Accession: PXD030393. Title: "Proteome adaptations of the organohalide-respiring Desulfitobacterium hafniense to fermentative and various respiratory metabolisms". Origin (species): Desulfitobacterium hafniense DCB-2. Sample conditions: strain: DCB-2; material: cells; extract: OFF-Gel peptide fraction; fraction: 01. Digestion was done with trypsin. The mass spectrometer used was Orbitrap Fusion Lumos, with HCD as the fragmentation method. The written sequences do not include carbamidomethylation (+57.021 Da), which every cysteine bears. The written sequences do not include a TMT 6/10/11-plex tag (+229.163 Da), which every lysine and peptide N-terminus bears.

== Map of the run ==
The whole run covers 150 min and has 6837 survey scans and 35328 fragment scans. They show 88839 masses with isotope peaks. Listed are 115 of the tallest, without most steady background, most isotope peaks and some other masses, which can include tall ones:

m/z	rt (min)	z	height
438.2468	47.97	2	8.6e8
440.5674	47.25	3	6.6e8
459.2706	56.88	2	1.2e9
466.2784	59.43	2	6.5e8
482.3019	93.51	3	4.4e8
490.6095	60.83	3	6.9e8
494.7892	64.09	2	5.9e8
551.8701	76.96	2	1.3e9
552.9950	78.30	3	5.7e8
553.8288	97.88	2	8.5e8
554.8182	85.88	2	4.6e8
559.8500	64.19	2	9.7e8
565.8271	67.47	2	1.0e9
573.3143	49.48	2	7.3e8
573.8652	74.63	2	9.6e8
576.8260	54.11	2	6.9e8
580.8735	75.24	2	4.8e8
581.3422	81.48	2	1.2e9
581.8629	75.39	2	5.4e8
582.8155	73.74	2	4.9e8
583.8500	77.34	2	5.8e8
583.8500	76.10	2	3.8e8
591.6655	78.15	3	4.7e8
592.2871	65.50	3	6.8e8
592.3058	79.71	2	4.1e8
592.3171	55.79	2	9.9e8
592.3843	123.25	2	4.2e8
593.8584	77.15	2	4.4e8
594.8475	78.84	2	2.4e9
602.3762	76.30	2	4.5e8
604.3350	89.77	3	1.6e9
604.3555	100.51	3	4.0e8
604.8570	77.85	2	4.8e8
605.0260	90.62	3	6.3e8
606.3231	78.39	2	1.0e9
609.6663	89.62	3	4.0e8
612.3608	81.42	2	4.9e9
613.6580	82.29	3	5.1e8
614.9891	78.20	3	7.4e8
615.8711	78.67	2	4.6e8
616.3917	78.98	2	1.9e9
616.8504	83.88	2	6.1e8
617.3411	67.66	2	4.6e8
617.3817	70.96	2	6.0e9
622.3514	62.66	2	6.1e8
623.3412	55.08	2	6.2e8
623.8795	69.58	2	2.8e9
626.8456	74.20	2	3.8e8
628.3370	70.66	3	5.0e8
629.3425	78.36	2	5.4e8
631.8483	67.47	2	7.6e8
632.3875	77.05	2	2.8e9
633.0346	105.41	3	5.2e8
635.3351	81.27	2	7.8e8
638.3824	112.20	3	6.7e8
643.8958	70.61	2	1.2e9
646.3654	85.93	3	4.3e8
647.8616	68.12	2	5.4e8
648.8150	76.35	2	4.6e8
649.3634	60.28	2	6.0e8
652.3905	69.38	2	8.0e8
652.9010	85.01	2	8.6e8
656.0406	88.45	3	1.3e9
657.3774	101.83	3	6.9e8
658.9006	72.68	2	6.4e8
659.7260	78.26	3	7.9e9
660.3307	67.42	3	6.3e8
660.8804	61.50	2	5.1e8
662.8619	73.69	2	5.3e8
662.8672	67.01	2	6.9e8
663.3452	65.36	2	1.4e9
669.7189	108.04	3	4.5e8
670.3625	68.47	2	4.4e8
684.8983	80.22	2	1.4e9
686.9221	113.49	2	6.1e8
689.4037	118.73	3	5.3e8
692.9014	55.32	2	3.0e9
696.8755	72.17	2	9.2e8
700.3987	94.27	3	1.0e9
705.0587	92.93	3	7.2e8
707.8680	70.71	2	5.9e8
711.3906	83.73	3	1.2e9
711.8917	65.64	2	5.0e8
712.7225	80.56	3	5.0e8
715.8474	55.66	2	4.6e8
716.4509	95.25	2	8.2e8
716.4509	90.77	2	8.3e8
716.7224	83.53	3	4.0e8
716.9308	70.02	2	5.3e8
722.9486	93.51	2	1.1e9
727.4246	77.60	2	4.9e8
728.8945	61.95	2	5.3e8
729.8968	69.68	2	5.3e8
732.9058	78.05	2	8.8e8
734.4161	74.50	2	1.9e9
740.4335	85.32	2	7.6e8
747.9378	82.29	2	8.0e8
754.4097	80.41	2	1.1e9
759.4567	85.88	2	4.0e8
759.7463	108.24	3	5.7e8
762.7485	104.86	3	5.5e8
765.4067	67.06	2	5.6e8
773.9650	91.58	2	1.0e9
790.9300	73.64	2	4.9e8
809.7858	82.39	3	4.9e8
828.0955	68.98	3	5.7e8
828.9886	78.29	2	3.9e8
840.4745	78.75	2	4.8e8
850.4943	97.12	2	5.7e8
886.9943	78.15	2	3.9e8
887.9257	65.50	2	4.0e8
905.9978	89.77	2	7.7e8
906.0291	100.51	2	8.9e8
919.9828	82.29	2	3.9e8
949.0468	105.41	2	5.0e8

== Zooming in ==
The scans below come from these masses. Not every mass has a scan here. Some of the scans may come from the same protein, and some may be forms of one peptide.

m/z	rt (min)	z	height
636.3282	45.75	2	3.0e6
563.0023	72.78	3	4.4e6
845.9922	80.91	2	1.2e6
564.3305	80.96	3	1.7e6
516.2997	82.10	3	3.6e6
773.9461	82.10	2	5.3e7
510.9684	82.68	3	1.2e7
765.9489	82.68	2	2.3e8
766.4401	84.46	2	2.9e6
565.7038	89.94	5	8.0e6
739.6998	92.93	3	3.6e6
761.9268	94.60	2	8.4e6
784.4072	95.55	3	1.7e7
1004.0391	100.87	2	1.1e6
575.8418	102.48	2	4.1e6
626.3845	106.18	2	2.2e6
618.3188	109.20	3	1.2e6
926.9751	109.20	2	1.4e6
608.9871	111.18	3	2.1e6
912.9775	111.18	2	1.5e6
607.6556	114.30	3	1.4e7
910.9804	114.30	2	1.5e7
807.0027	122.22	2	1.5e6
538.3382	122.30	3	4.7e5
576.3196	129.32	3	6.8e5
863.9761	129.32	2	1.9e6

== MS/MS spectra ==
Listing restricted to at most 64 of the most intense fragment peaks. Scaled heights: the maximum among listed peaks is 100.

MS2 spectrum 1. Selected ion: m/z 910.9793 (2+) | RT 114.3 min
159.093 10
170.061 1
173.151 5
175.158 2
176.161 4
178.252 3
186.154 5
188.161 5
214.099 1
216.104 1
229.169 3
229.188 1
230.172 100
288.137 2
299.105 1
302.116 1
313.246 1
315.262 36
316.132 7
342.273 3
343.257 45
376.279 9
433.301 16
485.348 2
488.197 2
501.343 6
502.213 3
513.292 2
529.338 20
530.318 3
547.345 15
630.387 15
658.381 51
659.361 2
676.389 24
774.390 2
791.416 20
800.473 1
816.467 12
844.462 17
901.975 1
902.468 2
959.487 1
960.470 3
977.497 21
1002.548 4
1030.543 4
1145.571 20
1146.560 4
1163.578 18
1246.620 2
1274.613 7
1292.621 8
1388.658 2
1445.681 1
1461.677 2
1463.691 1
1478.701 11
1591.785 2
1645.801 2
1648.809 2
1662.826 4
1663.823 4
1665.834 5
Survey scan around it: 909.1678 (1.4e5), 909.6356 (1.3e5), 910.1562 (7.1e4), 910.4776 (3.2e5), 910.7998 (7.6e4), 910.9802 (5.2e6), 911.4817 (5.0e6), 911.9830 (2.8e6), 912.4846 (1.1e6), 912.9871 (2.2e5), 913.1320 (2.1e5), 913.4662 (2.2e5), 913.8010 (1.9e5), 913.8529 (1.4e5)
Peak assignments:
376.279 y1 +K
433.301 y2 +G
547.345 y3 +N
676.389 y4 +E
791.416 y5 +D
977.497 y6 +W
1163.578 y7 +W
1292.621 y8 +E
1478.701 y9 +W
343.257 b1 +I
529.338 b2 +W
658.381 b3 +E
844.462 b4 +W
1030.543 b5 +W
1145.571 b6 +D
1274.613 b7 +E
1388.658 b8 +N
1445.681 b9 +G
530.318 y3-NH3
659.361 y4-NH3
774.390 y5-NH3
959.487 y6-H2O
960.470 y6-NH3
1146.560 y7-NH3
1461.677 y9-NH3
315.262 a1
501.343 a2
630.387 a3
816.467 a4
1002.548 a5
1246.620 a7
901.975 precursor-H2O(2+)
902.468 precursor-NH3(2+)
288.137 WE-CO internal
302.116 WD internal
316.132 WE internal
488.197 WWD internal
502.213 WEW internal
159.093 imm(W)
230.172 cleaved tag
Match: IWEWWDENGK (prob. 99%)

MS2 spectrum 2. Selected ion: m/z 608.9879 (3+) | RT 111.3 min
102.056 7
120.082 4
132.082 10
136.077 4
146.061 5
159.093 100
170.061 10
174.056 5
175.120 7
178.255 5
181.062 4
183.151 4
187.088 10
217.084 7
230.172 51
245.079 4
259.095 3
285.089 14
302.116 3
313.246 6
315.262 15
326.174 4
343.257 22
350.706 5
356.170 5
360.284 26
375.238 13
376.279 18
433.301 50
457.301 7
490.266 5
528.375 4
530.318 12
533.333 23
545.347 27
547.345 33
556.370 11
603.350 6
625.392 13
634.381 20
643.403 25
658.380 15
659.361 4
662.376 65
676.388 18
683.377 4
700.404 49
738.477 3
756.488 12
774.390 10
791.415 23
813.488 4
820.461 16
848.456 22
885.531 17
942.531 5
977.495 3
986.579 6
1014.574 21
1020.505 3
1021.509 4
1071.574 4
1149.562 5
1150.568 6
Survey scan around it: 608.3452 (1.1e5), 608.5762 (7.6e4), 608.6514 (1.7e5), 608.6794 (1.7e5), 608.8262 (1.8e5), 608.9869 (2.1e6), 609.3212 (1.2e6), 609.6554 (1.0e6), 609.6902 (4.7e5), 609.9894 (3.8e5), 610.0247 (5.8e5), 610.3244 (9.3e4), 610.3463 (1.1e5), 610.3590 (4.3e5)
Compared with scan 1, this peptide measures about 4.00 Da heavier. Shared peaks include scan 1's b1, y1, y2, y3, y4, y5 and y6. Shifted by that mass: that scan's b2 to 533.333, b3 to 662.376, b4 to 848.456, b6 to 1149.562.
Peak assignments:
376.279 y1 +K
433.301 y2 +G
547.345 y3 +N
676.388 y4 +E
791.415 y5 +D
977.495 y6 +W
343.257 b1 +I
533.333 b2 +W[+3.9949]
662.376 b3 +E
848.456 b4 +W
1149.562 b6 +WD
530.318 y3-NH3
658.380 y4-H2O
659.361 y4-NH3
774.390 y5-NH3
315.262 a1
634.381 a3
820.461 a4
217.084 DE-CO internal
245.079 DE internal
302.116 WD internal
102.056 imm(E)
159.093 imm(W)
230.172 cleaved tag
1150.568 b6+i
Match: IW[+3.9949]EWWDENGK (prob. 90%)

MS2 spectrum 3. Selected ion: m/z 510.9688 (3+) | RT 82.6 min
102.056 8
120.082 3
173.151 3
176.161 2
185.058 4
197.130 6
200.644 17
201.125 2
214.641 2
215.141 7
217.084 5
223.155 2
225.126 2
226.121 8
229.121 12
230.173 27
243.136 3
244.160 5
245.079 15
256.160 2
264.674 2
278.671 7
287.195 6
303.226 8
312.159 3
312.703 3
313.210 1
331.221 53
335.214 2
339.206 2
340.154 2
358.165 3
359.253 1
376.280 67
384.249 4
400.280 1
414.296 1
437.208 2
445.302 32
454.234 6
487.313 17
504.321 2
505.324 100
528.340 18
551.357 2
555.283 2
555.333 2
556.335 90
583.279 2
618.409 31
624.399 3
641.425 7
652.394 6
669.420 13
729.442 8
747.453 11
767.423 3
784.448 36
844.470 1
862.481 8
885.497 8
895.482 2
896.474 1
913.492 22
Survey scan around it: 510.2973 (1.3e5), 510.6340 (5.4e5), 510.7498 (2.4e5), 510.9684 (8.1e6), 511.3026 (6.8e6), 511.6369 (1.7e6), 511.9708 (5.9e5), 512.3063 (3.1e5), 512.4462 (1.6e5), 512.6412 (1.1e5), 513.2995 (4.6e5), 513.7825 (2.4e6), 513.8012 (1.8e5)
Peak assignments:
376.280 y1 +K
505.324 y2 +E
618.409 y3 +L
747.453 y4 +E
862.481 y5 +D
331.221 b1 +T
556.335 b3 +PQ
669.420 b4 +L
784.448 b5 +D
913.492 b6 +E
359.253 y1-NH3
487.313 y2-H2O
244.160 y2-H2O(2+)
729.442 y4-H2O
844.470 y5-H2O
652.394 b4-NH3
767.423 b5-NH3
895.482 b6-H2O
896.474 b6-NH3
303.226 a1
400.280 a2
528.340 a3
641.425 a4
885.497 a6
201.125 LD-CO internal
215.141 EL-CO internal
217.084 DE-CO internal
225.126 EL-H2O internal
226.121 PQ internal
229.121 LD internal
243.136 EL internal
245.079 DE internal
339.206 PQL internal
340.154 LDE-H2O internal
358.165 LDE internal
454.234 PQLD internal
583.279 PQLDE internal
102.056 imm(E)
230.173 cleaved tag
Match: TPQLDELEK (prob. 99%)

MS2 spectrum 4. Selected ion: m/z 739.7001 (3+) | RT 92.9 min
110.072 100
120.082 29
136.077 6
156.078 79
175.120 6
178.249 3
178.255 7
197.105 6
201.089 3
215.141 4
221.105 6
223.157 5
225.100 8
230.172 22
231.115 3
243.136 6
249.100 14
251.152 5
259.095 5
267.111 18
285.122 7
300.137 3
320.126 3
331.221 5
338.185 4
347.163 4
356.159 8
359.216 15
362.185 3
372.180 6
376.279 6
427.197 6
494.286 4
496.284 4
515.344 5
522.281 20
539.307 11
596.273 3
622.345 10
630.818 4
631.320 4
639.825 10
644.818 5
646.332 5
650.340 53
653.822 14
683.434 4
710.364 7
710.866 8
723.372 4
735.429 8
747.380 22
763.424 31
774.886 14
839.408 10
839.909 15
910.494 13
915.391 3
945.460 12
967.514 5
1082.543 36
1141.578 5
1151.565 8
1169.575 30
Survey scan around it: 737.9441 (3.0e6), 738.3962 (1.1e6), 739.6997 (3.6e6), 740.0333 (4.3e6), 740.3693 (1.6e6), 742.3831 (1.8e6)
Peak assignments:
156.078 y1 +H
285.122 y2 +E
356.159 y3 +A
427.197 y4 +A
359.216 b1 +E
522.281 b2 +Y
650.340 b3 +Q
763.424 b4 +I
910.494 b5 +F
967.514 b6 +G
1082.543 b7 +D
1169.575 b8 +S
653.822 b9(2+) +H
710.364 b10(2+) +L
774.886 b11(2+) +E
839.408 b12(2+) +E
267.111 y2-H2O
1151.565 b8-H2O
644.818 b9-H2O(2+)
331.221 a1
494.286 a2
622.345 a3
735.429 a4
1141.578 a8
197.105 SH-CO internal
201.089 AE internal
215.141 LE-CO internal
223.157 HL-CO internal
225.100 SH internal
243.136 LE internal
251.152 HL internal
259.095 EE internal
320.126 FGD internal
338.185 SHL internal
372.180 LEE internal
110.072 imm(H)
120.082 imm(F)
136.077 imm(Y)
230.172 cleaved tag
710.866 b10(2+)+i
839.909 b12(2+)+i
Match: EYQIFGDSHLEEIAAEH (prob. 99%)

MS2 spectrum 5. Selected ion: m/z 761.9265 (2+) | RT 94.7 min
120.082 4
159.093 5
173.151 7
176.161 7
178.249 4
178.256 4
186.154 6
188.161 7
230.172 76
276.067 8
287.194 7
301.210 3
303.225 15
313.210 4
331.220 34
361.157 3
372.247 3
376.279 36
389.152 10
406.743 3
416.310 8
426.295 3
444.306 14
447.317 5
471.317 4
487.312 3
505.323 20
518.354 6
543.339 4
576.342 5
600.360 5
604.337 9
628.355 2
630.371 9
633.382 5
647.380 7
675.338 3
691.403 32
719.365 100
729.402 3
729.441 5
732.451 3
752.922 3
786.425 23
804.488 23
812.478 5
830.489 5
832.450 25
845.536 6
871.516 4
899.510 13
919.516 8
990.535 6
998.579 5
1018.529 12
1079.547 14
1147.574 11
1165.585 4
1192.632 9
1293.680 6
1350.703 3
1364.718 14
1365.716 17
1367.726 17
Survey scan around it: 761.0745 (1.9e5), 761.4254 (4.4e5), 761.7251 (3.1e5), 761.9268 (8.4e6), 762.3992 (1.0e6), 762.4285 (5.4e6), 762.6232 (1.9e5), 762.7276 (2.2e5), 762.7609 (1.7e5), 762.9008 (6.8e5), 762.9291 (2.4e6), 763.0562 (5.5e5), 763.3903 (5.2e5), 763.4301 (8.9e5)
Peak assignments:
376.279 y1 +K
505.323 y2 +E
691.403 y3 +W
804.488 y4 +I
919.516 y5 +D
1079.547 y6 +C
1192.632 y7 +I
331.220 b1 +T
444.306 b2 +I
604.337 b3 +C
719.365 b4 +D
832.450 b5 +I
1018.529 b6 +W
1147.574 b7 +E
487.312 y2-H2O
426.295 b2-H2O
303.225 a1
416.310 a2
576.342 a3
990.535 a6
752.922 precursor-H2O(2+)
276.067 CD internal
389.152 ICD internal
159.093 imm(W)
230.172 cleaved tag
Match: TICDIWEK (prob. 99%)

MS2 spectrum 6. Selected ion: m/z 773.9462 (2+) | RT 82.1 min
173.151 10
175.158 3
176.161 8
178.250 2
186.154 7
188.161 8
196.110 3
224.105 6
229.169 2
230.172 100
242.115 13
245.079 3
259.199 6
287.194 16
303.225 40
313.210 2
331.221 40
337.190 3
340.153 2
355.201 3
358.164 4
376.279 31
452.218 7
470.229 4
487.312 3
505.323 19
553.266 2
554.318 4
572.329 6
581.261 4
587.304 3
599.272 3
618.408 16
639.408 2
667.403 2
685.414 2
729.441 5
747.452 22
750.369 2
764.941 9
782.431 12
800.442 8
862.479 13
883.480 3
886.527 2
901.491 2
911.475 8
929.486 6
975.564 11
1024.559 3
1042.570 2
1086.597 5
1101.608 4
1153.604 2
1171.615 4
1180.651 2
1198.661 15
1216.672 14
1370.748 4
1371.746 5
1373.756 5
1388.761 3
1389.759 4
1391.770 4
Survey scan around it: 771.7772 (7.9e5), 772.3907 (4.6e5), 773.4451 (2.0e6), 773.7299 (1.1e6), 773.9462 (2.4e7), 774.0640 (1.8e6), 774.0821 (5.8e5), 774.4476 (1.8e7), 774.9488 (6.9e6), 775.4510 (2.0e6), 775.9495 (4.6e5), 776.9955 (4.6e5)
Relative to scan 3, this peptide measures about 15.99 Da heavier. The peaks in common include scan 3's b1, y1, y2, y3, y4 and y5. Moved by the same mass: scan 3's b3 to 572.329, b4 to 685.414, b5 to 800.442, b6 to 929.486.
Peak assignments:
376.279 y1 +K
505.323 y2 +E
618.408 y3 +L
747.452 y4 +E
862.479 y5 +D
975.564 y6 +L
1216.672 y8 +P[+15.9949]Q
331.221 b1 +T
572.329 b3 +P[+15.9949]Q
685.414 b4 +L
800.442 b5 +D
929.486 b6 +E
1042.570 b7 +L
1171.615 b8 +E
487.312 y2-H2O
729.441 y4-H2O
1086.597 y7-NH3
1198.661 y8-H2O
554.318 b3-H2O
667.403 b4-H2O
782.431 b5-H2O
911.475 b6-H2O
1024.559 b7-H2O
1153.604 b8-H2O
303.225 a1
901.491 a6
764.941 precursor-H2O(2+)
242.115 P[+15.9949]Q internal
245.079 DE internal
340.153 LDE-H2O internal
355.201 P[+15.9949]QL internal
358.164 LDE internal
470.229 P[+15.9949]QLD internal
599.272 P[+15.9949]QLDE internal
230.172 cleaved tag
Match: TP[+15.9949]QLDELEK (prob. 75%); alternatively other (prob. 25%)

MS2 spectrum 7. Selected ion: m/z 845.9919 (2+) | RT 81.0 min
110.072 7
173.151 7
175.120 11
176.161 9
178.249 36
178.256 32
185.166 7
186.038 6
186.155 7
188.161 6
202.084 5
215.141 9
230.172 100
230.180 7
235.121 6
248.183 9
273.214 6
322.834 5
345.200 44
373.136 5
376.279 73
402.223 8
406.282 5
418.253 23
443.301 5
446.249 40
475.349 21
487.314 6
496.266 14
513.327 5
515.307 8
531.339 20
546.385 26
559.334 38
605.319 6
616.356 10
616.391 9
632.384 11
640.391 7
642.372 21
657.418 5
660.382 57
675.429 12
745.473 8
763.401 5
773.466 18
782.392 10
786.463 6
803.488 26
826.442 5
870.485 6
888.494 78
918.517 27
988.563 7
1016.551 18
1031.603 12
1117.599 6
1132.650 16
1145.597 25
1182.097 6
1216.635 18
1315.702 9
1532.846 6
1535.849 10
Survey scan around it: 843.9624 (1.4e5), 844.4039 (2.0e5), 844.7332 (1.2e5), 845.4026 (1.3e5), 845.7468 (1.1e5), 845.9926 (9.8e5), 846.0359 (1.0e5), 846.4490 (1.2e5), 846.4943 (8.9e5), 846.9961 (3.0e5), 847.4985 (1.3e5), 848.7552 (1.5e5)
Peak assignments:
376.279 y1 +K
475.349 y2 +V
546.385 y3 +A
675.429 y4 +E
803.488 y5 +Q
918.517 y6 +D
1031.603 y7 +I
1132.650 y8 +T
345.200 b1 +D
446.249 b2 +T
559.334 b3 +L
660.382 b4 +T
773.466 b5 +I
888.494 b6 +D
1016.551 b7 +Q
1145.597 b8 +E
1216.635 b9 +A
1315.702 b10 +V
657.418 y4-H2O
786.463 y5-NH3
642.372 b4-H2O
870.485 b6-H2O
418.253 a2
531.339 a3
632.384 a4
745.473 a5
988.563 a7
1117.599 a8
215.141 TL internal
373.136 DQE internal
230.172 cleaved tag
Match: DTLTIDQEAVK (prob. 99%)

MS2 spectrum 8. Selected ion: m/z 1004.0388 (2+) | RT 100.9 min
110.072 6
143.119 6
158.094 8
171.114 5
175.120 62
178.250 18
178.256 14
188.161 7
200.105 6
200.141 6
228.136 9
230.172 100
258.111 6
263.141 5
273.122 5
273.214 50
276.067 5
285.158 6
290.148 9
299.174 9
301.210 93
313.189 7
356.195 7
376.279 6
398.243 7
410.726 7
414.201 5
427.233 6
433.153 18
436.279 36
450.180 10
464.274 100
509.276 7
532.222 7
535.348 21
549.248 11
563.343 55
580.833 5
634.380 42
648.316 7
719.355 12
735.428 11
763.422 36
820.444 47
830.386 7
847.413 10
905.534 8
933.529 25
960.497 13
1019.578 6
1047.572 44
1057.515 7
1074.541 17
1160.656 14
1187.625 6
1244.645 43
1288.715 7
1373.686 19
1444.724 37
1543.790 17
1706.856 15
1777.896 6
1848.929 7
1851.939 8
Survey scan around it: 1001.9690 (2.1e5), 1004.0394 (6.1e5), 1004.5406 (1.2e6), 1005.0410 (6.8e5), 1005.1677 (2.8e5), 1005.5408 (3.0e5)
Peak assignments:
175.120 y1 +R
290.148 y2 +D
450.180 y3 +C
549.248 y4 +V
648.316 y5 +V
719.355 y6 +A
847.413 y7 +Q
960.497 y8 +I
1074.541 y9 +N
1187.625 y10 +L
1244.645 y11 +G
1373.686 y12 +E
1444.724 y13 +A
1543.790 y14 +V
1706.856 y15 +Y
301.210 b1 +A
464.274 b2 +Y
563.343 b3 +V
634.380 b4 +A
763.422 b5 +E
820.444 b6 +G
933.529 b7 +L
1047.572 b8 +N
1160.656 b9 +I
1288.715 b10 +Q
158.094 y1-NH3
273.122 y2-NH3
433.153 y3-NH3
532.222 y4-NH3
830.386 y7-NH3
1057.515 y9-NH3
273.214 a1
436.279 a2
535.348 a3
735.428 a5
905.534 a7
1019.578 a8
143.119 VA-CO internal
171.114 VA internal
200.105 QA internal
200.141 LN-CO internal
228.136 LN internal
258.111 AEG internal
263.141 YV internal
276.067 CD internal
285.158 GLN internal
299.174 QAV internal
313.189 IQA internal
356.195 NIQ internal
398.243 GLNI internal
414.201 EGLN internal
427.233 NIQA internal
230.172 cleaved tag
Match: AYVAEGLNIQAVVCDR (prob. 99%)

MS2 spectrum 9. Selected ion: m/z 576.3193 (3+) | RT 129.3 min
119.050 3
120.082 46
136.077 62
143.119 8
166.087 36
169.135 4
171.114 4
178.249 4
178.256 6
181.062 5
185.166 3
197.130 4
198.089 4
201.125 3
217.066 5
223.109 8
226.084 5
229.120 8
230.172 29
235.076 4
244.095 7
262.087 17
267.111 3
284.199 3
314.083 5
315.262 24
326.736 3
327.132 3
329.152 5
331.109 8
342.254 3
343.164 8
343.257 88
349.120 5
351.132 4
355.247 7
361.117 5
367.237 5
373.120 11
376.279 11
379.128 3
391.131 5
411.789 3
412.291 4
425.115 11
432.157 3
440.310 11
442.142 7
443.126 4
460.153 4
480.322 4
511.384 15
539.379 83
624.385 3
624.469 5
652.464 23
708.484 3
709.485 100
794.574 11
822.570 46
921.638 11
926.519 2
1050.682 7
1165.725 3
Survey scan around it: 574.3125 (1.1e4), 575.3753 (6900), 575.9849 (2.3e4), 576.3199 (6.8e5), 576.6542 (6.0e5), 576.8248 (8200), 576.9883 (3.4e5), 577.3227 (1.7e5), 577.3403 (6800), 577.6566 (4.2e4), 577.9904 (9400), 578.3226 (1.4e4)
Peak assignments:
166.087 y1 +F
329.152 y2 +Y
343.257 b1 +I
440.310 b2 +P
539.379 b3 +V
652.464 b4 +L
709.485 b5 +G
822.570 b6 +L
921.638 b7 +V
1050.682 b8 +E
315.262 a1
511.384 a3
624.469 a4
794.574 a6
143.119 LG-CO internal
169.135 PV-CO internal
171.114 LG internal
197.130 PV internal
201.125 VE-CO internal
217.066 M[+15.9949]S-H2O internal
226.084 EN-H2O internal
229.120 VE internal
235.076 M[+15.9949]S internal
244.095 EN internal
262.087 NM[+15.9949] internal
284.199 LGL internal
331.109 NM[+15.9949]S-H2O internal
343.164 VEN internal
349.120 NM[+15.9949]S internal
367.237 PVLG internal
373.120 ENM[+15.9949]-H2O internal
391.131 ENM[+15.9949] internal
480.322 PVLGL internal
120.082 imm(F)
136.077 imm(Y)
230.172 cleaved tag
Match: IPVLGLVENM[+15.9949]SYF (prob. 99%)

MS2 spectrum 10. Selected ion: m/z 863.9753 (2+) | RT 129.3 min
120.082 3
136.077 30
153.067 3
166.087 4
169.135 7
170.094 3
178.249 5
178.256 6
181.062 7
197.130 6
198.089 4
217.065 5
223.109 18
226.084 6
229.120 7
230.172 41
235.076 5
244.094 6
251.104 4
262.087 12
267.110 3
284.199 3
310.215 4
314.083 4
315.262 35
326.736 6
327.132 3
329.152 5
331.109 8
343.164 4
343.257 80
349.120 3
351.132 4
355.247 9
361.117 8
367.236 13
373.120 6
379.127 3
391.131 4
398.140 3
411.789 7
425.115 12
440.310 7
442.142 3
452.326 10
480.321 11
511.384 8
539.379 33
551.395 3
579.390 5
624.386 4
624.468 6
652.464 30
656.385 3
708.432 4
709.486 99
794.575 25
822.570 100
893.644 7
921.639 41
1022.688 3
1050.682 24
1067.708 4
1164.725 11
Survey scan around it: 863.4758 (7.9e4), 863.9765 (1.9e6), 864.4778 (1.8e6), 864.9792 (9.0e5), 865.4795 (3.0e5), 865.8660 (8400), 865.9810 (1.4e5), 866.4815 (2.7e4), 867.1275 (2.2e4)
The same neutral mass as scan 9, at another charge and at about the same time. Shared peaks include that scan's b3, b4, b5, b6, b7, b8, y1 and y2.
Peak assignments:
166.087 y1 +F
329.152 y2 +Y
343.257 b1 +I
440.310 b2 +P
539.379 b3 +V
652.464 b4 +L
709.486 b5 +G
822.570 b6 +L
921.639 b7 +V
1050.682 b8 +E
1164.725 b9 +N
315.262 a1
511.384 a3
624.468 a4
794.575 a6
893.644 a7
1022.688 a8
169.135 PV-CO internal
197.130 PV internal
217.065 M[+15.9949]S-H2O internal
223.109 SY-CO internal
226.084 EN-H2O internal
229.120 VE internal
235.076 M[+15.9949]S internal
244.094 EN internal
251.104 SY internal
262.087 NM[+15.9949] internal
284.199 LGL internal
310.215 PVL internal
331.109 NM[+15.9949]S-H2O internal
343.164 VEN internal
349.120 NM[+15.9949]S internal
367.236 PVLG internal
373.120 ENM[+15.9949]-H2O internal
391.131 ENM[+15.9949] internal
398.140 M[+15.9949]SY internal
480.321 PVLGL internal
579.390 PVLGLV internal
120.082 imm(F)
136.077 imm(Y)
230.172 cleaved tag
Match: IPVLGLVENM[+15.9949]SYF (prob. 99%)

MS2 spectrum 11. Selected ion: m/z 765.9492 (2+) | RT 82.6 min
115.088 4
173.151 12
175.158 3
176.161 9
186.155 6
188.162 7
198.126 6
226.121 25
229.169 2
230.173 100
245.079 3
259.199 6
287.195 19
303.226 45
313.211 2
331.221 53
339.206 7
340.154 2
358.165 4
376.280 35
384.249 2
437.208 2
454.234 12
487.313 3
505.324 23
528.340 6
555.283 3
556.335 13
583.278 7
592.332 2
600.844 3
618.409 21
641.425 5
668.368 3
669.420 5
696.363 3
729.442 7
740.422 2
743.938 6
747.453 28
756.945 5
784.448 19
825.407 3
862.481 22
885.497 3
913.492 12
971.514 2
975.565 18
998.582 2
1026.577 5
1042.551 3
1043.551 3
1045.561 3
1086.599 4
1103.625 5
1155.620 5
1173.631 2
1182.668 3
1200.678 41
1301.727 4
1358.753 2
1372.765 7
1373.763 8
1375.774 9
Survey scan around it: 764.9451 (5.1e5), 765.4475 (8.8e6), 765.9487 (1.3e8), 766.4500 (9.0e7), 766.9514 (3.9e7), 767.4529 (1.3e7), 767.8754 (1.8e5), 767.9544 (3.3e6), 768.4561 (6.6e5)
The same neutral mass as scan 3, in a different charge state and at about the same time. The peaks in common include scan 3's b4, b5, b6, y1, y2, y3, y4 and y5.
Peak assignments:
376.280 y1 +K
505.324 y2 +E
618.409 y3 +L
747.453 y4 +E
862.481 y5 +D
975.565 y6 +L
1103.625 y7 +Q
1200.678 y8 +P
600.844 y8(2+)
331.221 b1 +T
556.335 b3 +PQ
669.420 b4 +L
784.448 b5 +D
913.492 b6 +E
1026.577 b7 +L
1155.620 b8 +E
487.313 y2-H2O
729.442 y4-H2O
1086.599 y7-NH3
1182.668 y8-H2O
592.332 y8-NH3(2+)
303.226 a1
528.340 a3
641.425 a4
885.497 a6
998.582 a7
756.945 precursor-H2O(2+)
198.126 PQ-CO internal
226.121 PQ internal
245.079 DE internal
339.206 PQL internal
340.154 LDE-H2O internal
358.165 LDE internal
454.234 PQLD internal
583.278 PQLDE internal
696.363 PQLDEL internal
230.173 cleaved tag
Match: TPQLDELEK (prob. 99%)

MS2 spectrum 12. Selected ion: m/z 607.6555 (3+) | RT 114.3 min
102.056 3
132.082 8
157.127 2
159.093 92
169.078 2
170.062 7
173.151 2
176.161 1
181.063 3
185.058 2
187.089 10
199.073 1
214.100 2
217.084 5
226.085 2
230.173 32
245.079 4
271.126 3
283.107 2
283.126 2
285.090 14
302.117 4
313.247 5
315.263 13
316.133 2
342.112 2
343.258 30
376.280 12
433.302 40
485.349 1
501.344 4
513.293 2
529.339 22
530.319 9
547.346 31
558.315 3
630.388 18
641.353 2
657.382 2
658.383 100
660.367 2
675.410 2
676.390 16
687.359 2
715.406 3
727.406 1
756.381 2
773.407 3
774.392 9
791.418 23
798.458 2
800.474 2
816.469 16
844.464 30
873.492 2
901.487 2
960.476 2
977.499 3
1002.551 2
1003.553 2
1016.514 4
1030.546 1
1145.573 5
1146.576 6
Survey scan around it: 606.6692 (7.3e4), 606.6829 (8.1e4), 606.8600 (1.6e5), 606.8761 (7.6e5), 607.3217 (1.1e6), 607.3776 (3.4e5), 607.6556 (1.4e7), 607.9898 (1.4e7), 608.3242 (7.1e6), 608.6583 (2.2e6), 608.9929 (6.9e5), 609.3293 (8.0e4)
The same neutral mass as scan 1, in a different charge state and at about the same time. The peaks in common include that scan's b5, b6, y1, y2, y3, y4, y5 and y6.
Peak assignments:
376.280 y1 +K
433.302 y2 +G
547.346 y3 +N
676.390 y4 +E
791.418 y5 +D
977.499 y6 +W
343.258 b1 +I
529.339 b2 +W
658.383 b3 +E
844.464 b4 +W
1030.546 b5 +W
1145.573 b6 +D
530.319 y3-NH3
773.407 y5-H2O
774.392 y5-NH3
960.476 y6-NH3
315.263 a1
501.344 a2
630.388 a3
816.469 a4
1002.551 a5
217.084 DE-CO internal
245.079 DE internal
302.117 WD internal
316.133 WE internal
102.056 imm(E)
159.093 imm(W)
230.173 cleaved tag
1003.553 a5+i
1146.576 b6+i
Match: IWEWWDENGK (prob. 99%)

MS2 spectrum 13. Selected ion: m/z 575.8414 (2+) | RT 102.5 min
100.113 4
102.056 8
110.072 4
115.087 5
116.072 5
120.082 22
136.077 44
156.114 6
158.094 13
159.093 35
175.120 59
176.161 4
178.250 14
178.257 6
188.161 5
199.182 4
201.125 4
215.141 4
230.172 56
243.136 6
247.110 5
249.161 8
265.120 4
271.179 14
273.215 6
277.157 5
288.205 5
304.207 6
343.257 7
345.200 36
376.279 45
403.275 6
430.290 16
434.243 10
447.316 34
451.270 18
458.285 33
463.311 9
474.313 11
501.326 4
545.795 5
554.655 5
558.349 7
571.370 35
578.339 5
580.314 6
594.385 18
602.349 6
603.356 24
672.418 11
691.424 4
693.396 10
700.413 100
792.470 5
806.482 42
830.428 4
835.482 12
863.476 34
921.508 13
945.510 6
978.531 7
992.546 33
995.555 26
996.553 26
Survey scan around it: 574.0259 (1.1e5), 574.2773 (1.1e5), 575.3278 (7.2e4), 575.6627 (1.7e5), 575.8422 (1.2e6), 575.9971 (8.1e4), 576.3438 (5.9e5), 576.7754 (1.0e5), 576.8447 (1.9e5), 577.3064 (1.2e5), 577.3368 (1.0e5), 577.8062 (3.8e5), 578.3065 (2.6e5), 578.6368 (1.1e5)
Peak assignments:
175.120 y1 +R
288.205 y2 +L
451.270 y3 +Y
580.314 y4 +E
693.396 y5 +L
806.482 y6 +I
345.200 b1 +D
458.285 b2 +I
571.370 b3 +L
700.413 b4 +E
863.476 b5 +Y
158.094 y1-NH3
271.179 y2-NH3
434.243 y3-NH3
430.290 a2
672.418 a4
835.482 a5
215.141 LE-CO internal
243.136 LE internal
249.161 YL-CO internal
277.157 YL internal
102.056 imm(E)
136.077 imm(Y)
230.172 cleaved tag
Match: DILEYLR (prob. 99%)

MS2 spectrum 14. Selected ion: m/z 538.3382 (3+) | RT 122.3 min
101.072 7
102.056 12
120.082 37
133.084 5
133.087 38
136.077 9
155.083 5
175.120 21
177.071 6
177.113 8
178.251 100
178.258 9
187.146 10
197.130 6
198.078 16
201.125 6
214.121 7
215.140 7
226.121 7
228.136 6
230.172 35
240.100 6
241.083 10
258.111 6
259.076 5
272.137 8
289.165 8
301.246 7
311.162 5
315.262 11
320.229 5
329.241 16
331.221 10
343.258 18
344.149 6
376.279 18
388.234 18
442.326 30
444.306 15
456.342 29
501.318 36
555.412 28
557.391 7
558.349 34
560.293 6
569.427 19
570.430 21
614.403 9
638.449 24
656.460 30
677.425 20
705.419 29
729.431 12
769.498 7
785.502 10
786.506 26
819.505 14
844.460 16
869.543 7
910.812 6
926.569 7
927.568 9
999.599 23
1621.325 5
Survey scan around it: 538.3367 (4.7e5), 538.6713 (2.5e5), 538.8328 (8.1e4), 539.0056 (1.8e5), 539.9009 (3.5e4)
Peak assignments:
175.120 y1 +R
289.165 y2 +N
388.234 y3 +V
501.318 y4 +I
614.403 y5 +I
729.431 y6 +D
844.460 y7 +D
329.241 b1 +V
442.326 b2 +L
555.412 b3 +L
656.460 b4 +T
999.599 b7 +LDD
272.137 y2-NH3
638.449 b4-H2O
301.246 a1
344.149 LDD internal
230.172 cleaved tag
Match: VLLTLDDIIVNR (prob. 99%)

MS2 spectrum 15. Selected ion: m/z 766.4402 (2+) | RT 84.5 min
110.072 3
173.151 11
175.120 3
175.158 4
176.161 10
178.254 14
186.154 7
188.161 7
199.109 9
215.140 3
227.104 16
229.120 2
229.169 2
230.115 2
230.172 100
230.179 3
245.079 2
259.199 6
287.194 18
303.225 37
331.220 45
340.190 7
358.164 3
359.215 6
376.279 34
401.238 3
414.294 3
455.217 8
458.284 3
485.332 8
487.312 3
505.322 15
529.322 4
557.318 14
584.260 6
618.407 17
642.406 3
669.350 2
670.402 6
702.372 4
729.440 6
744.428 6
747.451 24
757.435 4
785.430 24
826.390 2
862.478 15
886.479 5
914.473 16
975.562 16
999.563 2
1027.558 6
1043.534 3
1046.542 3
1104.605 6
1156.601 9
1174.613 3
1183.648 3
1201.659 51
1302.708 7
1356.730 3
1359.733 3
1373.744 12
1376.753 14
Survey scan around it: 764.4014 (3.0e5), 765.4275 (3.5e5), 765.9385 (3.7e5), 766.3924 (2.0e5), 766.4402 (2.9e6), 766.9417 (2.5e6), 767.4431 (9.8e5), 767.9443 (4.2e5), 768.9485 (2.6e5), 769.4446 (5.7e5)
Relative to scan 3, this peptide measures about 0.98 Da heavier. The peaks in common include that scan's b1, y1, y2, y3, y4 and y5. Moved by the same mass: scan 3's b3 to 557.318, b4 to 670.402, b5 to 785.430, b6 to 914.473.
Peak assignments:
376.279 y1 +K
505.322 y2 +E
618.407 y3 +L
747.451 y4 +E
862.478 y5 +D
975.562 y6 +L
1104.605 y7 +Q[+0.9840]
1201.659 y8 +P
331.220 b1 +T
557.318 b3 +PQ[+0.9840]
670.402 b4 +L
785.430 b5 +D
914.473 b6 +E
1027.558 b7 +L
1156.601 b8 +E
487.312 y2-H2O
729.440 y4-H2O
1183.648 y8-H2O
303.225 a1
529.322 a3
642.406 a4
886.479 a6
999.563 a7
757.435 precursor-H2O(2+)
199.109 PQ[+0.9840]-CO internal
227.104 PQ[+0.9840] internal
229.120 LD internal
245.079 DE internal
340.190 PQ[+0.9840]L internal
358.164 Q[+0.9840]LD internal
455.217 PQ[+0.9840]LD internal
584.260 PQ[+0.9840]LDE internal
230.172 cleaved tag
Match: TPQ[+0.9840]LDELEK (prob. 99%)

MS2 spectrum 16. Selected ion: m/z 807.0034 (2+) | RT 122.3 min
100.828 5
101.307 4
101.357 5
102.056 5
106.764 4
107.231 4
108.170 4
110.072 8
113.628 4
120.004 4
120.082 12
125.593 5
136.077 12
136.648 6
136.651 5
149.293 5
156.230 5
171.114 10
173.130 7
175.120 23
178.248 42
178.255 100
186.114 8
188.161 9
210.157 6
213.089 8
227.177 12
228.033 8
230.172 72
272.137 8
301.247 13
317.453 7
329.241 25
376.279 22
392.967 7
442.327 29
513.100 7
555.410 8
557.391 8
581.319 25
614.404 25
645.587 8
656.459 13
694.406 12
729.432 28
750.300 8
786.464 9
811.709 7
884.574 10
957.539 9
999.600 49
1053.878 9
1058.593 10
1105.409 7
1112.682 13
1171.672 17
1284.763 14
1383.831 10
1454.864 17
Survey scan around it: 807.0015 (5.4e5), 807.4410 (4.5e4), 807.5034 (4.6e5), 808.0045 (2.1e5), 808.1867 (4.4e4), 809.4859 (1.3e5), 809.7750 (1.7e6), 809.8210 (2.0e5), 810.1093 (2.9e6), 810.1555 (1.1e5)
The same neutral mass as scan 14, at another charge and at about the same time. Shared peaks include that scan's b1, b2, b3, b4, b7, y1, y5 and y6.
Peak assignments:
175.120 y1 +R
614.404 y5
729.432 y6 +D
957.539 y8 +LD
1058.593 y9 +T
1171.672 y10 +L
1284.763 y11 +L
329.241 b1 +V
442.327 b2 +L
555.410 b3 +L
656.459 b4 +T
884.574 b6 +LD
999.600 b7 +D
1112.682 b8 +I
272.137 y2-NH3
301.247 a1
230.172 cleaved tag
Match: VLLTLDDIIVNR (prob. 99%)

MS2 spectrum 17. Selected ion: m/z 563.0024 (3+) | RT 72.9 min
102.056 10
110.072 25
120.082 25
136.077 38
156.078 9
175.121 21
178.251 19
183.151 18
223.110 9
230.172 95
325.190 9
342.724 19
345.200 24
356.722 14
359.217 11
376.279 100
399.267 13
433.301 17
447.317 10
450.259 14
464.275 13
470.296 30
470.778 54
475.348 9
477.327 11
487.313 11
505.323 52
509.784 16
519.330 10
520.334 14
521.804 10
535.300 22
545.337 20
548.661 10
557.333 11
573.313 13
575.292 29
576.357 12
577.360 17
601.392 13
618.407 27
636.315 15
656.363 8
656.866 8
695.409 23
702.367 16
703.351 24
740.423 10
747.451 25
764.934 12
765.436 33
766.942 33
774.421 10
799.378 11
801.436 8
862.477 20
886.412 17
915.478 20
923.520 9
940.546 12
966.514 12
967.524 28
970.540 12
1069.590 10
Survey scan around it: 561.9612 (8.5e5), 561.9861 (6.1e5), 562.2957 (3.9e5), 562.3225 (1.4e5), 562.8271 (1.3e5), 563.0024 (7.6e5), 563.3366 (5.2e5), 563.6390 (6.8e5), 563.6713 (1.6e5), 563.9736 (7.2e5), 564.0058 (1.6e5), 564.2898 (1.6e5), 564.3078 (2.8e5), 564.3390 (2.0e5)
Compared with scan 3, the neutral mass is about 156.10 Da heavier. Recurring here: scan 3's y1, y2, y3, y4 and y5. Moved by the same mass: that scan's b5 to 940.546 (b6 here), b6 to 1069.590 (b7 here).
Peak assignments:
376.279 y1 +K
505.323 y2 +E
618.407 y3 +L
747.451 y4 +E
862.477 y5 +D
356.722 b4(2+)
940.546 b6 +LD
470.778 b6(2+)
1069.590 b7 +E
535.300 b7(2+)
656.363 b9(2+) +LE
487.313 y2-H2O
470.296 b2-NH3
695.409 b4-NH3
923.520 b6-NH3
102.056 imm(E)
230.172 cleaved tag
656.866 b9(2+)+i
Match: RTPQLDELEK (prob. 99%)
Probable co-eluting peptide: ETDQVSYAFNER (3+), giving y1 175.121, b3 575.292, y5 636.315, b4 703.351, y6 799.378, y7 886.412

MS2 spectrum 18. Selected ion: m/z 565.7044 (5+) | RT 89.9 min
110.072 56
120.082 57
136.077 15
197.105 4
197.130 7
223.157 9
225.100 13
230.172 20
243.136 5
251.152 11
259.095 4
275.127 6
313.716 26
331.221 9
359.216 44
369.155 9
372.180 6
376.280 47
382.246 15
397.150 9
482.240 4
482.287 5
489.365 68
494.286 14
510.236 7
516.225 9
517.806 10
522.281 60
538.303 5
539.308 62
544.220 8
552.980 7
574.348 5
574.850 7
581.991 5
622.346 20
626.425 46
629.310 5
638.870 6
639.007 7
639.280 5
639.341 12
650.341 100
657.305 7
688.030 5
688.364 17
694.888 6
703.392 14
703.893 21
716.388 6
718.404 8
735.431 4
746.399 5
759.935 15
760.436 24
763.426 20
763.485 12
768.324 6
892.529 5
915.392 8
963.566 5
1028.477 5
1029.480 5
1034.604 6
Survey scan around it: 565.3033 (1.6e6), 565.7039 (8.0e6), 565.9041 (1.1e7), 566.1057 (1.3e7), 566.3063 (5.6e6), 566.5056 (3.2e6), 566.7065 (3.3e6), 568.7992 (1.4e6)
Relative to scan 4, the neutral mass is about 607.41 Da heavier. The peaks in common include that scan's b1, b2, b3 and b4. Moved by the same mass: that scan's y1 to 763.485 (y4 here), y2 to 892.529 (y5 here), y3 to 963.566 (y6 here), y4 to 1034.604 (y7 here).
Peak assignments:
376.280 y1 +K
489.365 y2 +L
626.425 y3 +H
313.716 y3(2+)
763.485 y4 +H
382.246 y4(2+)
892.529 y5 +E
963.566 y6 +A
482.287 y6(2+)
1034.604 y7 +A
517.806 y7(2+)
574.348 y8(2+) +I
638.870 y9(2+) +E
703.392 y10(2+) +E
759.935 y11(2+) +L
639.007 y15(3+)
688.030 y16(3+) +F
359.216 b1 +E
522.281 b2 +Y
650.341 b3 +Q
763.426 b4 +I
746.399 b4-NH3
331.221 a1
494.286 a2
622.346 a3
735.431 a4
197.105 SH-CO internal
223.157 HL-CO internal
225.100 SH internal
243.136 LE internal
251.152 HL internal
259.095 EE internal
275.127 HH internal
372.180 LEE internal
397.150 GDSH internal
110.072 imm(H)
120.082 imm(F)
136.077 imm(Y)
230.172 cleaved tag
574.850 y8(2+)+i
639.341 y15(3+)+i
703.893 y10(2+)+i
760.436 y11(2+)+i
Match: EYQIFGDSHLEEIAAEHHLK (prob. 99%)

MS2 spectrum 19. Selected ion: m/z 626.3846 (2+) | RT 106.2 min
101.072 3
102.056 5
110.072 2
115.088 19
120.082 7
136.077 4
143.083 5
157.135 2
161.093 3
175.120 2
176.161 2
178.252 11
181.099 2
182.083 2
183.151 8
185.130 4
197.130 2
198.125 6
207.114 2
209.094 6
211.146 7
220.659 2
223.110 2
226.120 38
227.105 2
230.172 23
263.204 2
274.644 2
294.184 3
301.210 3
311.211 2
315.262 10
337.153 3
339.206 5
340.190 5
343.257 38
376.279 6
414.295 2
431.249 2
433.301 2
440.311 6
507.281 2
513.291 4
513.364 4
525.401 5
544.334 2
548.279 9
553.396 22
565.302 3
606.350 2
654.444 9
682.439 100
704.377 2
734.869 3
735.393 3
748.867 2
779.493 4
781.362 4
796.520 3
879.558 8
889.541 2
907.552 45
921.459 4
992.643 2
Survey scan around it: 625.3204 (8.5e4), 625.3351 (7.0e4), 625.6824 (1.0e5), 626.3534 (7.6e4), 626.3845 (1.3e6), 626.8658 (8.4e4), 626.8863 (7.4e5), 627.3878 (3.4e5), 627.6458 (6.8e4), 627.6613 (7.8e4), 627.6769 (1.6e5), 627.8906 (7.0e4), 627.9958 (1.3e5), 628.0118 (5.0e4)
Peak assignments:
161.093 y2 +AA
343.257 b1 +L
440.311 b2 +P
553.396 b3 +I
682.439 b4 +E
779.493 b5 +P
907.552 b6 +Q
143.083 y2-H2O
889.541 b6-H2O
315.262 a1
525.401 a3
654.444 a4
879.558 a6
157.135 IA-CO internal
183.151 PI-CO internal
185.130 IA internal
198.125 PQ-CO internal
209.094 EP-H2O internal
211.146 PI internal
226.120 PQ internal
227.105 EP internal
339.206 PQI internal
340.190 PIE internal
565.302 PIEPQ internal
101.072 imm(Q)
102.056 imm(E)
230.172 cleaved tag
Match: LPIEPQIAAA (prob. 99%)

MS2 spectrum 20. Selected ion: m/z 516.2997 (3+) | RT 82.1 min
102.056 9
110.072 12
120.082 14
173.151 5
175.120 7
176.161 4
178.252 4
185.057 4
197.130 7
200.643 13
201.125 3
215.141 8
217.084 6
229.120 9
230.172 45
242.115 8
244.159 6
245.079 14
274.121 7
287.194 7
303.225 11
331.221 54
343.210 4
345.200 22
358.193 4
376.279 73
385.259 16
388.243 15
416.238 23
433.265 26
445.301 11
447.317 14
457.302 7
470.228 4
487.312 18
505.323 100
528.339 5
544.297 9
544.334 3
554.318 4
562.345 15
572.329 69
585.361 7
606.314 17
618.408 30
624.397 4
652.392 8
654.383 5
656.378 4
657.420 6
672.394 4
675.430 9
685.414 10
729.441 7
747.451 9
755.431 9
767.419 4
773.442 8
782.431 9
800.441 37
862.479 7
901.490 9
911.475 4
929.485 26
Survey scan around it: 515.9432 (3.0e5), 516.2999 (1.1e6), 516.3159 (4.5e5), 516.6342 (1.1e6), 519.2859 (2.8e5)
Relative to scan 3, the neutral mass is about 15.99 Da heavier. The peaks in common include that scan's b1, y1, y2, y3, y4 and y5. Moved by the same mass: that scan's b3 to 572.329, b4 to 685.414, b5 to 800.441, b6 to 929.485.
Peak assignments:
376.279 y1 +K
505.323 y2 +E
618.408 y3 +L
747.451 y4 +E
862.479 y5 +D
331.221 b1 +T
572.329 b3 +P[+15.9949]Q
685.414 b4 +L
800.441 b5 +D
929.485 b6 +E
487.312 y2-H2O
244.159 y2-H2O(2+)
729.441 y4-H2O
554.318 b3-H2O
782.431 b5-H2O
911.475 b6-H2O
303.225 a1
544.334 a3
657.420 a4
901.490 a6
201.125 LD-CO internal
217.084 DE-CO internal
229.120 LD internal
242.115 P[+15.9949]Q internal
245.079 DE internal
470.228 P[+15.9949]QLD internal
102.056 imm(E)
230.172 cleaved tag
Match: TP[+15.9949]QLDELEK (prob. 75%); alternatively other (prob. 25%)

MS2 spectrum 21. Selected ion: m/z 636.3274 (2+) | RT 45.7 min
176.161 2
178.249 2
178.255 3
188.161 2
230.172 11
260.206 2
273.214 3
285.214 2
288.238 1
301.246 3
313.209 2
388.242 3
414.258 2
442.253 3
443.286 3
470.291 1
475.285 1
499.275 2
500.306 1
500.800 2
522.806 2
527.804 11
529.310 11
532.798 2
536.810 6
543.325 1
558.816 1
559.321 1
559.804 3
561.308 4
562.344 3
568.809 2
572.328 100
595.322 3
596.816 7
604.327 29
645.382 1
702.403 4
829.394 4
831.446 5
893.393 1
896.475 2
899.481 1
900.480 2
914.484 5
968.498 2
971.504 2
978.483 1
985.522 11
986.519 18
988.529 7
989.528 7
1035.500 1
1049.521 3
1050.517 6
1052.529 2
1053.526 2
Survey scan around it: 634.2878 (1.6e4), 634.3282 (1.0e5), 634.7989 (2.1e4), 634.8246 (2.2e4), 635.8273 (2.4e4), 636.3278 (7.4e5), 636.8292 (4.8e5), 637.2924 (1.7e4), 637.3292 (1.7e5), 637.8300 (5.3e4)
Peak assignments: none made
Match: not identified

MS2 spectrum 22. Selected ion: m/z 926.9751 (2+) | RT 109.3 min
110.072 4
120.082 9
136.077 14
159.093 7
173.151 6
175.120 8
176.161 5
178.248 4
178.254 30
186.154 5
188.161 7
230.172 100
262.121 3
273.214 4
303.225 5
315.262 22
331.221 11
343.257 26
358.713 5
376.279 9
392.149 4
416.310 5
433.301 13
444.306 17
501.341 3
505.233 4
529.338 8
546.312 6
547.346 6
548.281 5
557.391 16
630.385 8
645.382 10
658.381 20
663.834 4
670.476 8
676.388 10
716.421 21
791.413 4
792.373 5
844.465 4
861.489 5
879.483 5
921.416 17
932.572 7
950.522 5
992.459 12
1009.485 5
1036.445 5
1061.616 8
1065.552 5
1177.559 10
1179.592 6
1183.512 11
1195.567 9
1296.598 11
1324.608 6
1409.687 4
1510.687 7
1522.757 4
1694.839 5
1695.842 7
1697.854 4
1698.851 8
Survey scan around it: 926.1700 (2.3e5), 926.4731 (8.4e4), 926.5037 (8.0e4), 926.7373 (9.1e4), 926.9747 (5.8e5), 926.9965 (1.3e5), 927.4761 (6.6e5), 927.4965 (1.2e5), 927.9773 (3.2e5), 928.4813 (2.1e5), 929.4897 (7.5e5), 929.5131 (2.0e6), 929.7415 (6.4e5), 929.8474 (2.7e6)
Compared with scan 12, this peptide measures about 31.99 Da heavier. The peaks in common include that scan's b2, b3, b4, y1, y2, y3, y4 and y5. Shifted by that mass: that scan's b6 to 1177.559, y6 to 1009.485.
Peak assignments:
376.279 y1 +K
433.301 y2 +G
547.346 y3 +N
676.388 y4 +E
791.413 y5 +D
1009.485 y6 +W[+31.9898]
1195.567 y7 +W
1324.608 y8 +E
1510.687 y9 +W
343.257 b1 +I
529.338 b2 +W
658.381 b3 +E
844.465 b4 +W
1177.559 b6 +W[+31.9898]D
992.459 y6-NH3
315.262 a1
501.341 a2
630.385 a3
159.093 imm(W)
230.172 cleaved tag
Match: IWEWW[+31.9898]DENGK (prob. 90%)

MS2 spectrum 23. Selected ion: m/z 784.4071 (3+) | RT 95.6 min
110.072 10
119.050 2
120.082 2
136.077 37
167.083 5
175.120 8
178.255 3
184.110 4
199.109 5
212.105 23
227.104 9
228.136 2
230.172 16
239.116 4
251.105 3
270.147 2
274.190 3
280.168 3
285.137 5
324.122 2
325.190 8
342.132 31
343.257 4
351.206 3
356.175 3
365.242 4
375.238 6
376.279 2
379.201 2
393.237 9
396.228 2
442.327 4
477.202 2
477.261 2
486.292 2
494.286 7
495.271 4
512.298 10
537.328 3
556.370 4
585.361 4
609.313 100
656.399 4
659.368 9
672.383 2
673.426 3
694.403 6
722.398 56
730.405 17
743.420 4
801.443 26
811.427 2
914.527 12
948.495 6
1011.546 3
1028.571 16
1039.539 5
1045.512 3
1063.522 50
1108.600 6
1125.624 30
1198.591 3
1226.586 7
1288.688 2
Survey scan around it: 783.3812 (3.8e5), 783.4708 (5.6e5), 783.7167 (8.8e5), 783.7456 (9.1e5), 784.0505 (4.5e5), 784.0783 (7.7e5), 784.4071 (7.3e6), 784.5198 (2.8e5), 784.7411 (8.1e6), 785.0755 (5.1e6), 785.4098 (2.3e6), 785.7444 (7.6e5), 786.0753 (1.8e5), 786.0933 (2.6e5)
Peak assignments:
175.120 y1 +R
274.190 y2 +V
375.238 y3 +T
512.298 y4 +H
659.368 y5 +F
730.405 y6 +A
801.443 y7 +A
914.527 y8 +L
1028.571 y9 +N
1125.624 y10 +P
1288.688 y11 +Y
393.237 b1 +Y
494.286 b2 +T
609.313 b3 +D
722.398 b4 +L
948.495 b6 +PE
1063.522 b7 +D
1226.586 b8 +Y
495.271 y4-NH3
1011.546 y9-NH3
1108.600 y10-NH3
1045.512 b7-H2O
365.242 a1
694.403 a4
1198.591 a8
184.110 PN-CO internal
199.109 PE-CO internal
212.105 PN internal
227.104 PE internal
228.136 NL internal
239.116 HT internal
285.137 FH internal
324.122 PED-H2O internal
325.190 PNL internal
342.132 PED internal
356.175 AFH internal
396.228 PNLA internal
110.072 imm(H)
120.082 imm(F)
136.077 imm(Y)
230.172 cleaved tag
Match: YTDLPEDYPNLAAFHTVR (prob. 99%)

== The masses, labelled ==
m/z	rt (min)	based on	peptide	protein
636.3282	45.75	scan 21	no label	-
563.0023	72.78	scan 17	RTPQLDELEK	Sulfite reductase, dissimilatory-type alpha subunit (B8G0Q1)
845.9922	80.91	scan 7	DTLTIDQEAVK	Sulfite reductase, dissimilatory-type alpha subunit (B8G0Q1)
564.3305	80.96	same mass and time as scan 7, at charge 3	DTLTIDQEAVK	Sulfite reductase, dissimilatory-type alpha subunit (B8G0Q1)
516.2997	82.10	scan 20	TP[+15.9949]QLDELEK (uncertain)	Sulfite reductase, dissimilatory-type alpha subunit (B8G0Q1), if the peptide is right
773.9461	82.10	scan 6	TP[+15.9949]QLDELEK (uncertain)	Sulfite reductase, dissimilatory-type alpha subunit (B8G0Q1), if the peptide is right
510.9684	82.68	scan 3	TPQLDELEK	Sulfite reductase, dissimilatory-type alpha subunit (B8G0Q1)
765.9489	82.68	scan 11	TPQLDELEK	Sulfite reductase, dissimilatory-type alpha subunit (B8G0Q1)
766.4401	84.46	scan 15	TPQ[+0.9840]LDELEK	Sulfite reductase, dissimilatory-type alpha subunit (B8G0Q1)
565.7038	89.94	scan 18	EYQIFGDSHLEEIAAEHHLK	Iron-sulfur cluster carrier protein (B8FRB0)
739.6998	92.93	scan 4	EYQIFGDSHLEEIAAEH	Iron-sulfur cluster carrier protein (B8FRB0)
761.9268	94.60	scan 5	TICDIWEK	Sulfite reductase, dissimilatory-type alpha subunit (B8G0Q1)
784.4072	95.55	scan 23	YTDLPEDYPNLAAFHTVR	Sulfite reductase, dissimilatory-type alpha subunit (B8G0Q1)
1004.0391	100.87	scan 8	AYVAEGLNIQAVVCDR	Sulfite reductase, dissimilatory-type alpha subunit (B8G0Q1)
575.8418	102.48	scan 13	DILEYLR	ATPase (B8FZ11)
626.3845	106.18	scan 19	LPIEPQIAAA	Iron-sulfur cluster carrier protein (B8FRB0)
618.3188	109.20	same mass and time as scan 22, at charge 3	IWEWW[+31.9898]DENGK	Sulfite reductase, dissimilatory-type alpha subunit (B8G0Q1)
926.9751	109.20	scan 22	IWEWW[+31.9898]DENGK	Sulfite reductase, dissimilatory-type alpha subunit (B8G0Q1)
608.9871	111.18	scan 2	IW[+3.9949]EWWDENGK	Sulfite reductase, dissimilatory-type alpha subunit (B8G0Q1)
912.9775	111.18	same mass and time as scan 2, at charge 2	IW[+3.9949]EWWDENGK	Sulfite reductase, dissimilatory-type alpha subunit (B8G0Q1)
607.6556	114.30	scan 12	IWEWWDENGK	Sulfite reductase, dissimilatory-type alpha subunit (B8G0Q1)
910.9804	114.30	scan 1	IWEWWDENGK	Sulfite reductase, dissimilatory-type alpha subunit (B8G0Q1)
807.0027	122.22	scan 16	VLLTLDDIIVNR	ATPase (B8FZ11)
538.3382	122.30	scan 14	VLLTLDDIIVNR	ATPase (B8FZ11)
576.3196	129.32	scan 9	IPVLGLVENM[+15.9949]SYF	Iron-sulfur cluster carrier protein (B8FRB0)
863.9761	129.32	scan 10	IPVLGLVENM[+15.9949]SYF	Iron-sulfur cluster carrier protein (B8FRB0)

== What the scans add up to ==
- Scans 1, 2, 3, 5, 7, 8, 11, 12, 15, 17, 22 and 23: 7 peptides of Sulfite reductase, dissimilatory-type alpha subunit (Dhaf_0252, B8G0Q1). These scans cover residues 5-14, 71-88, 104-111, 228-254 and 340-349 of its 397 residues. Scans 6 and 20 may belong here too.
- Scans 4, 9, 10, 18 and 19: 4 peptides of Iron-sulfur cluster carrier protein (Dhaf_1985, B8FRB0). These scans cover residues 199-211, 219-238 and 243-252 of its 282 residues.
- Scans 13, 14 and 16: 2 peptides of ATPase (Dhaf_4768, B8FZ11). These scans cover residues 188-194 and 377-388 of its 418 residues.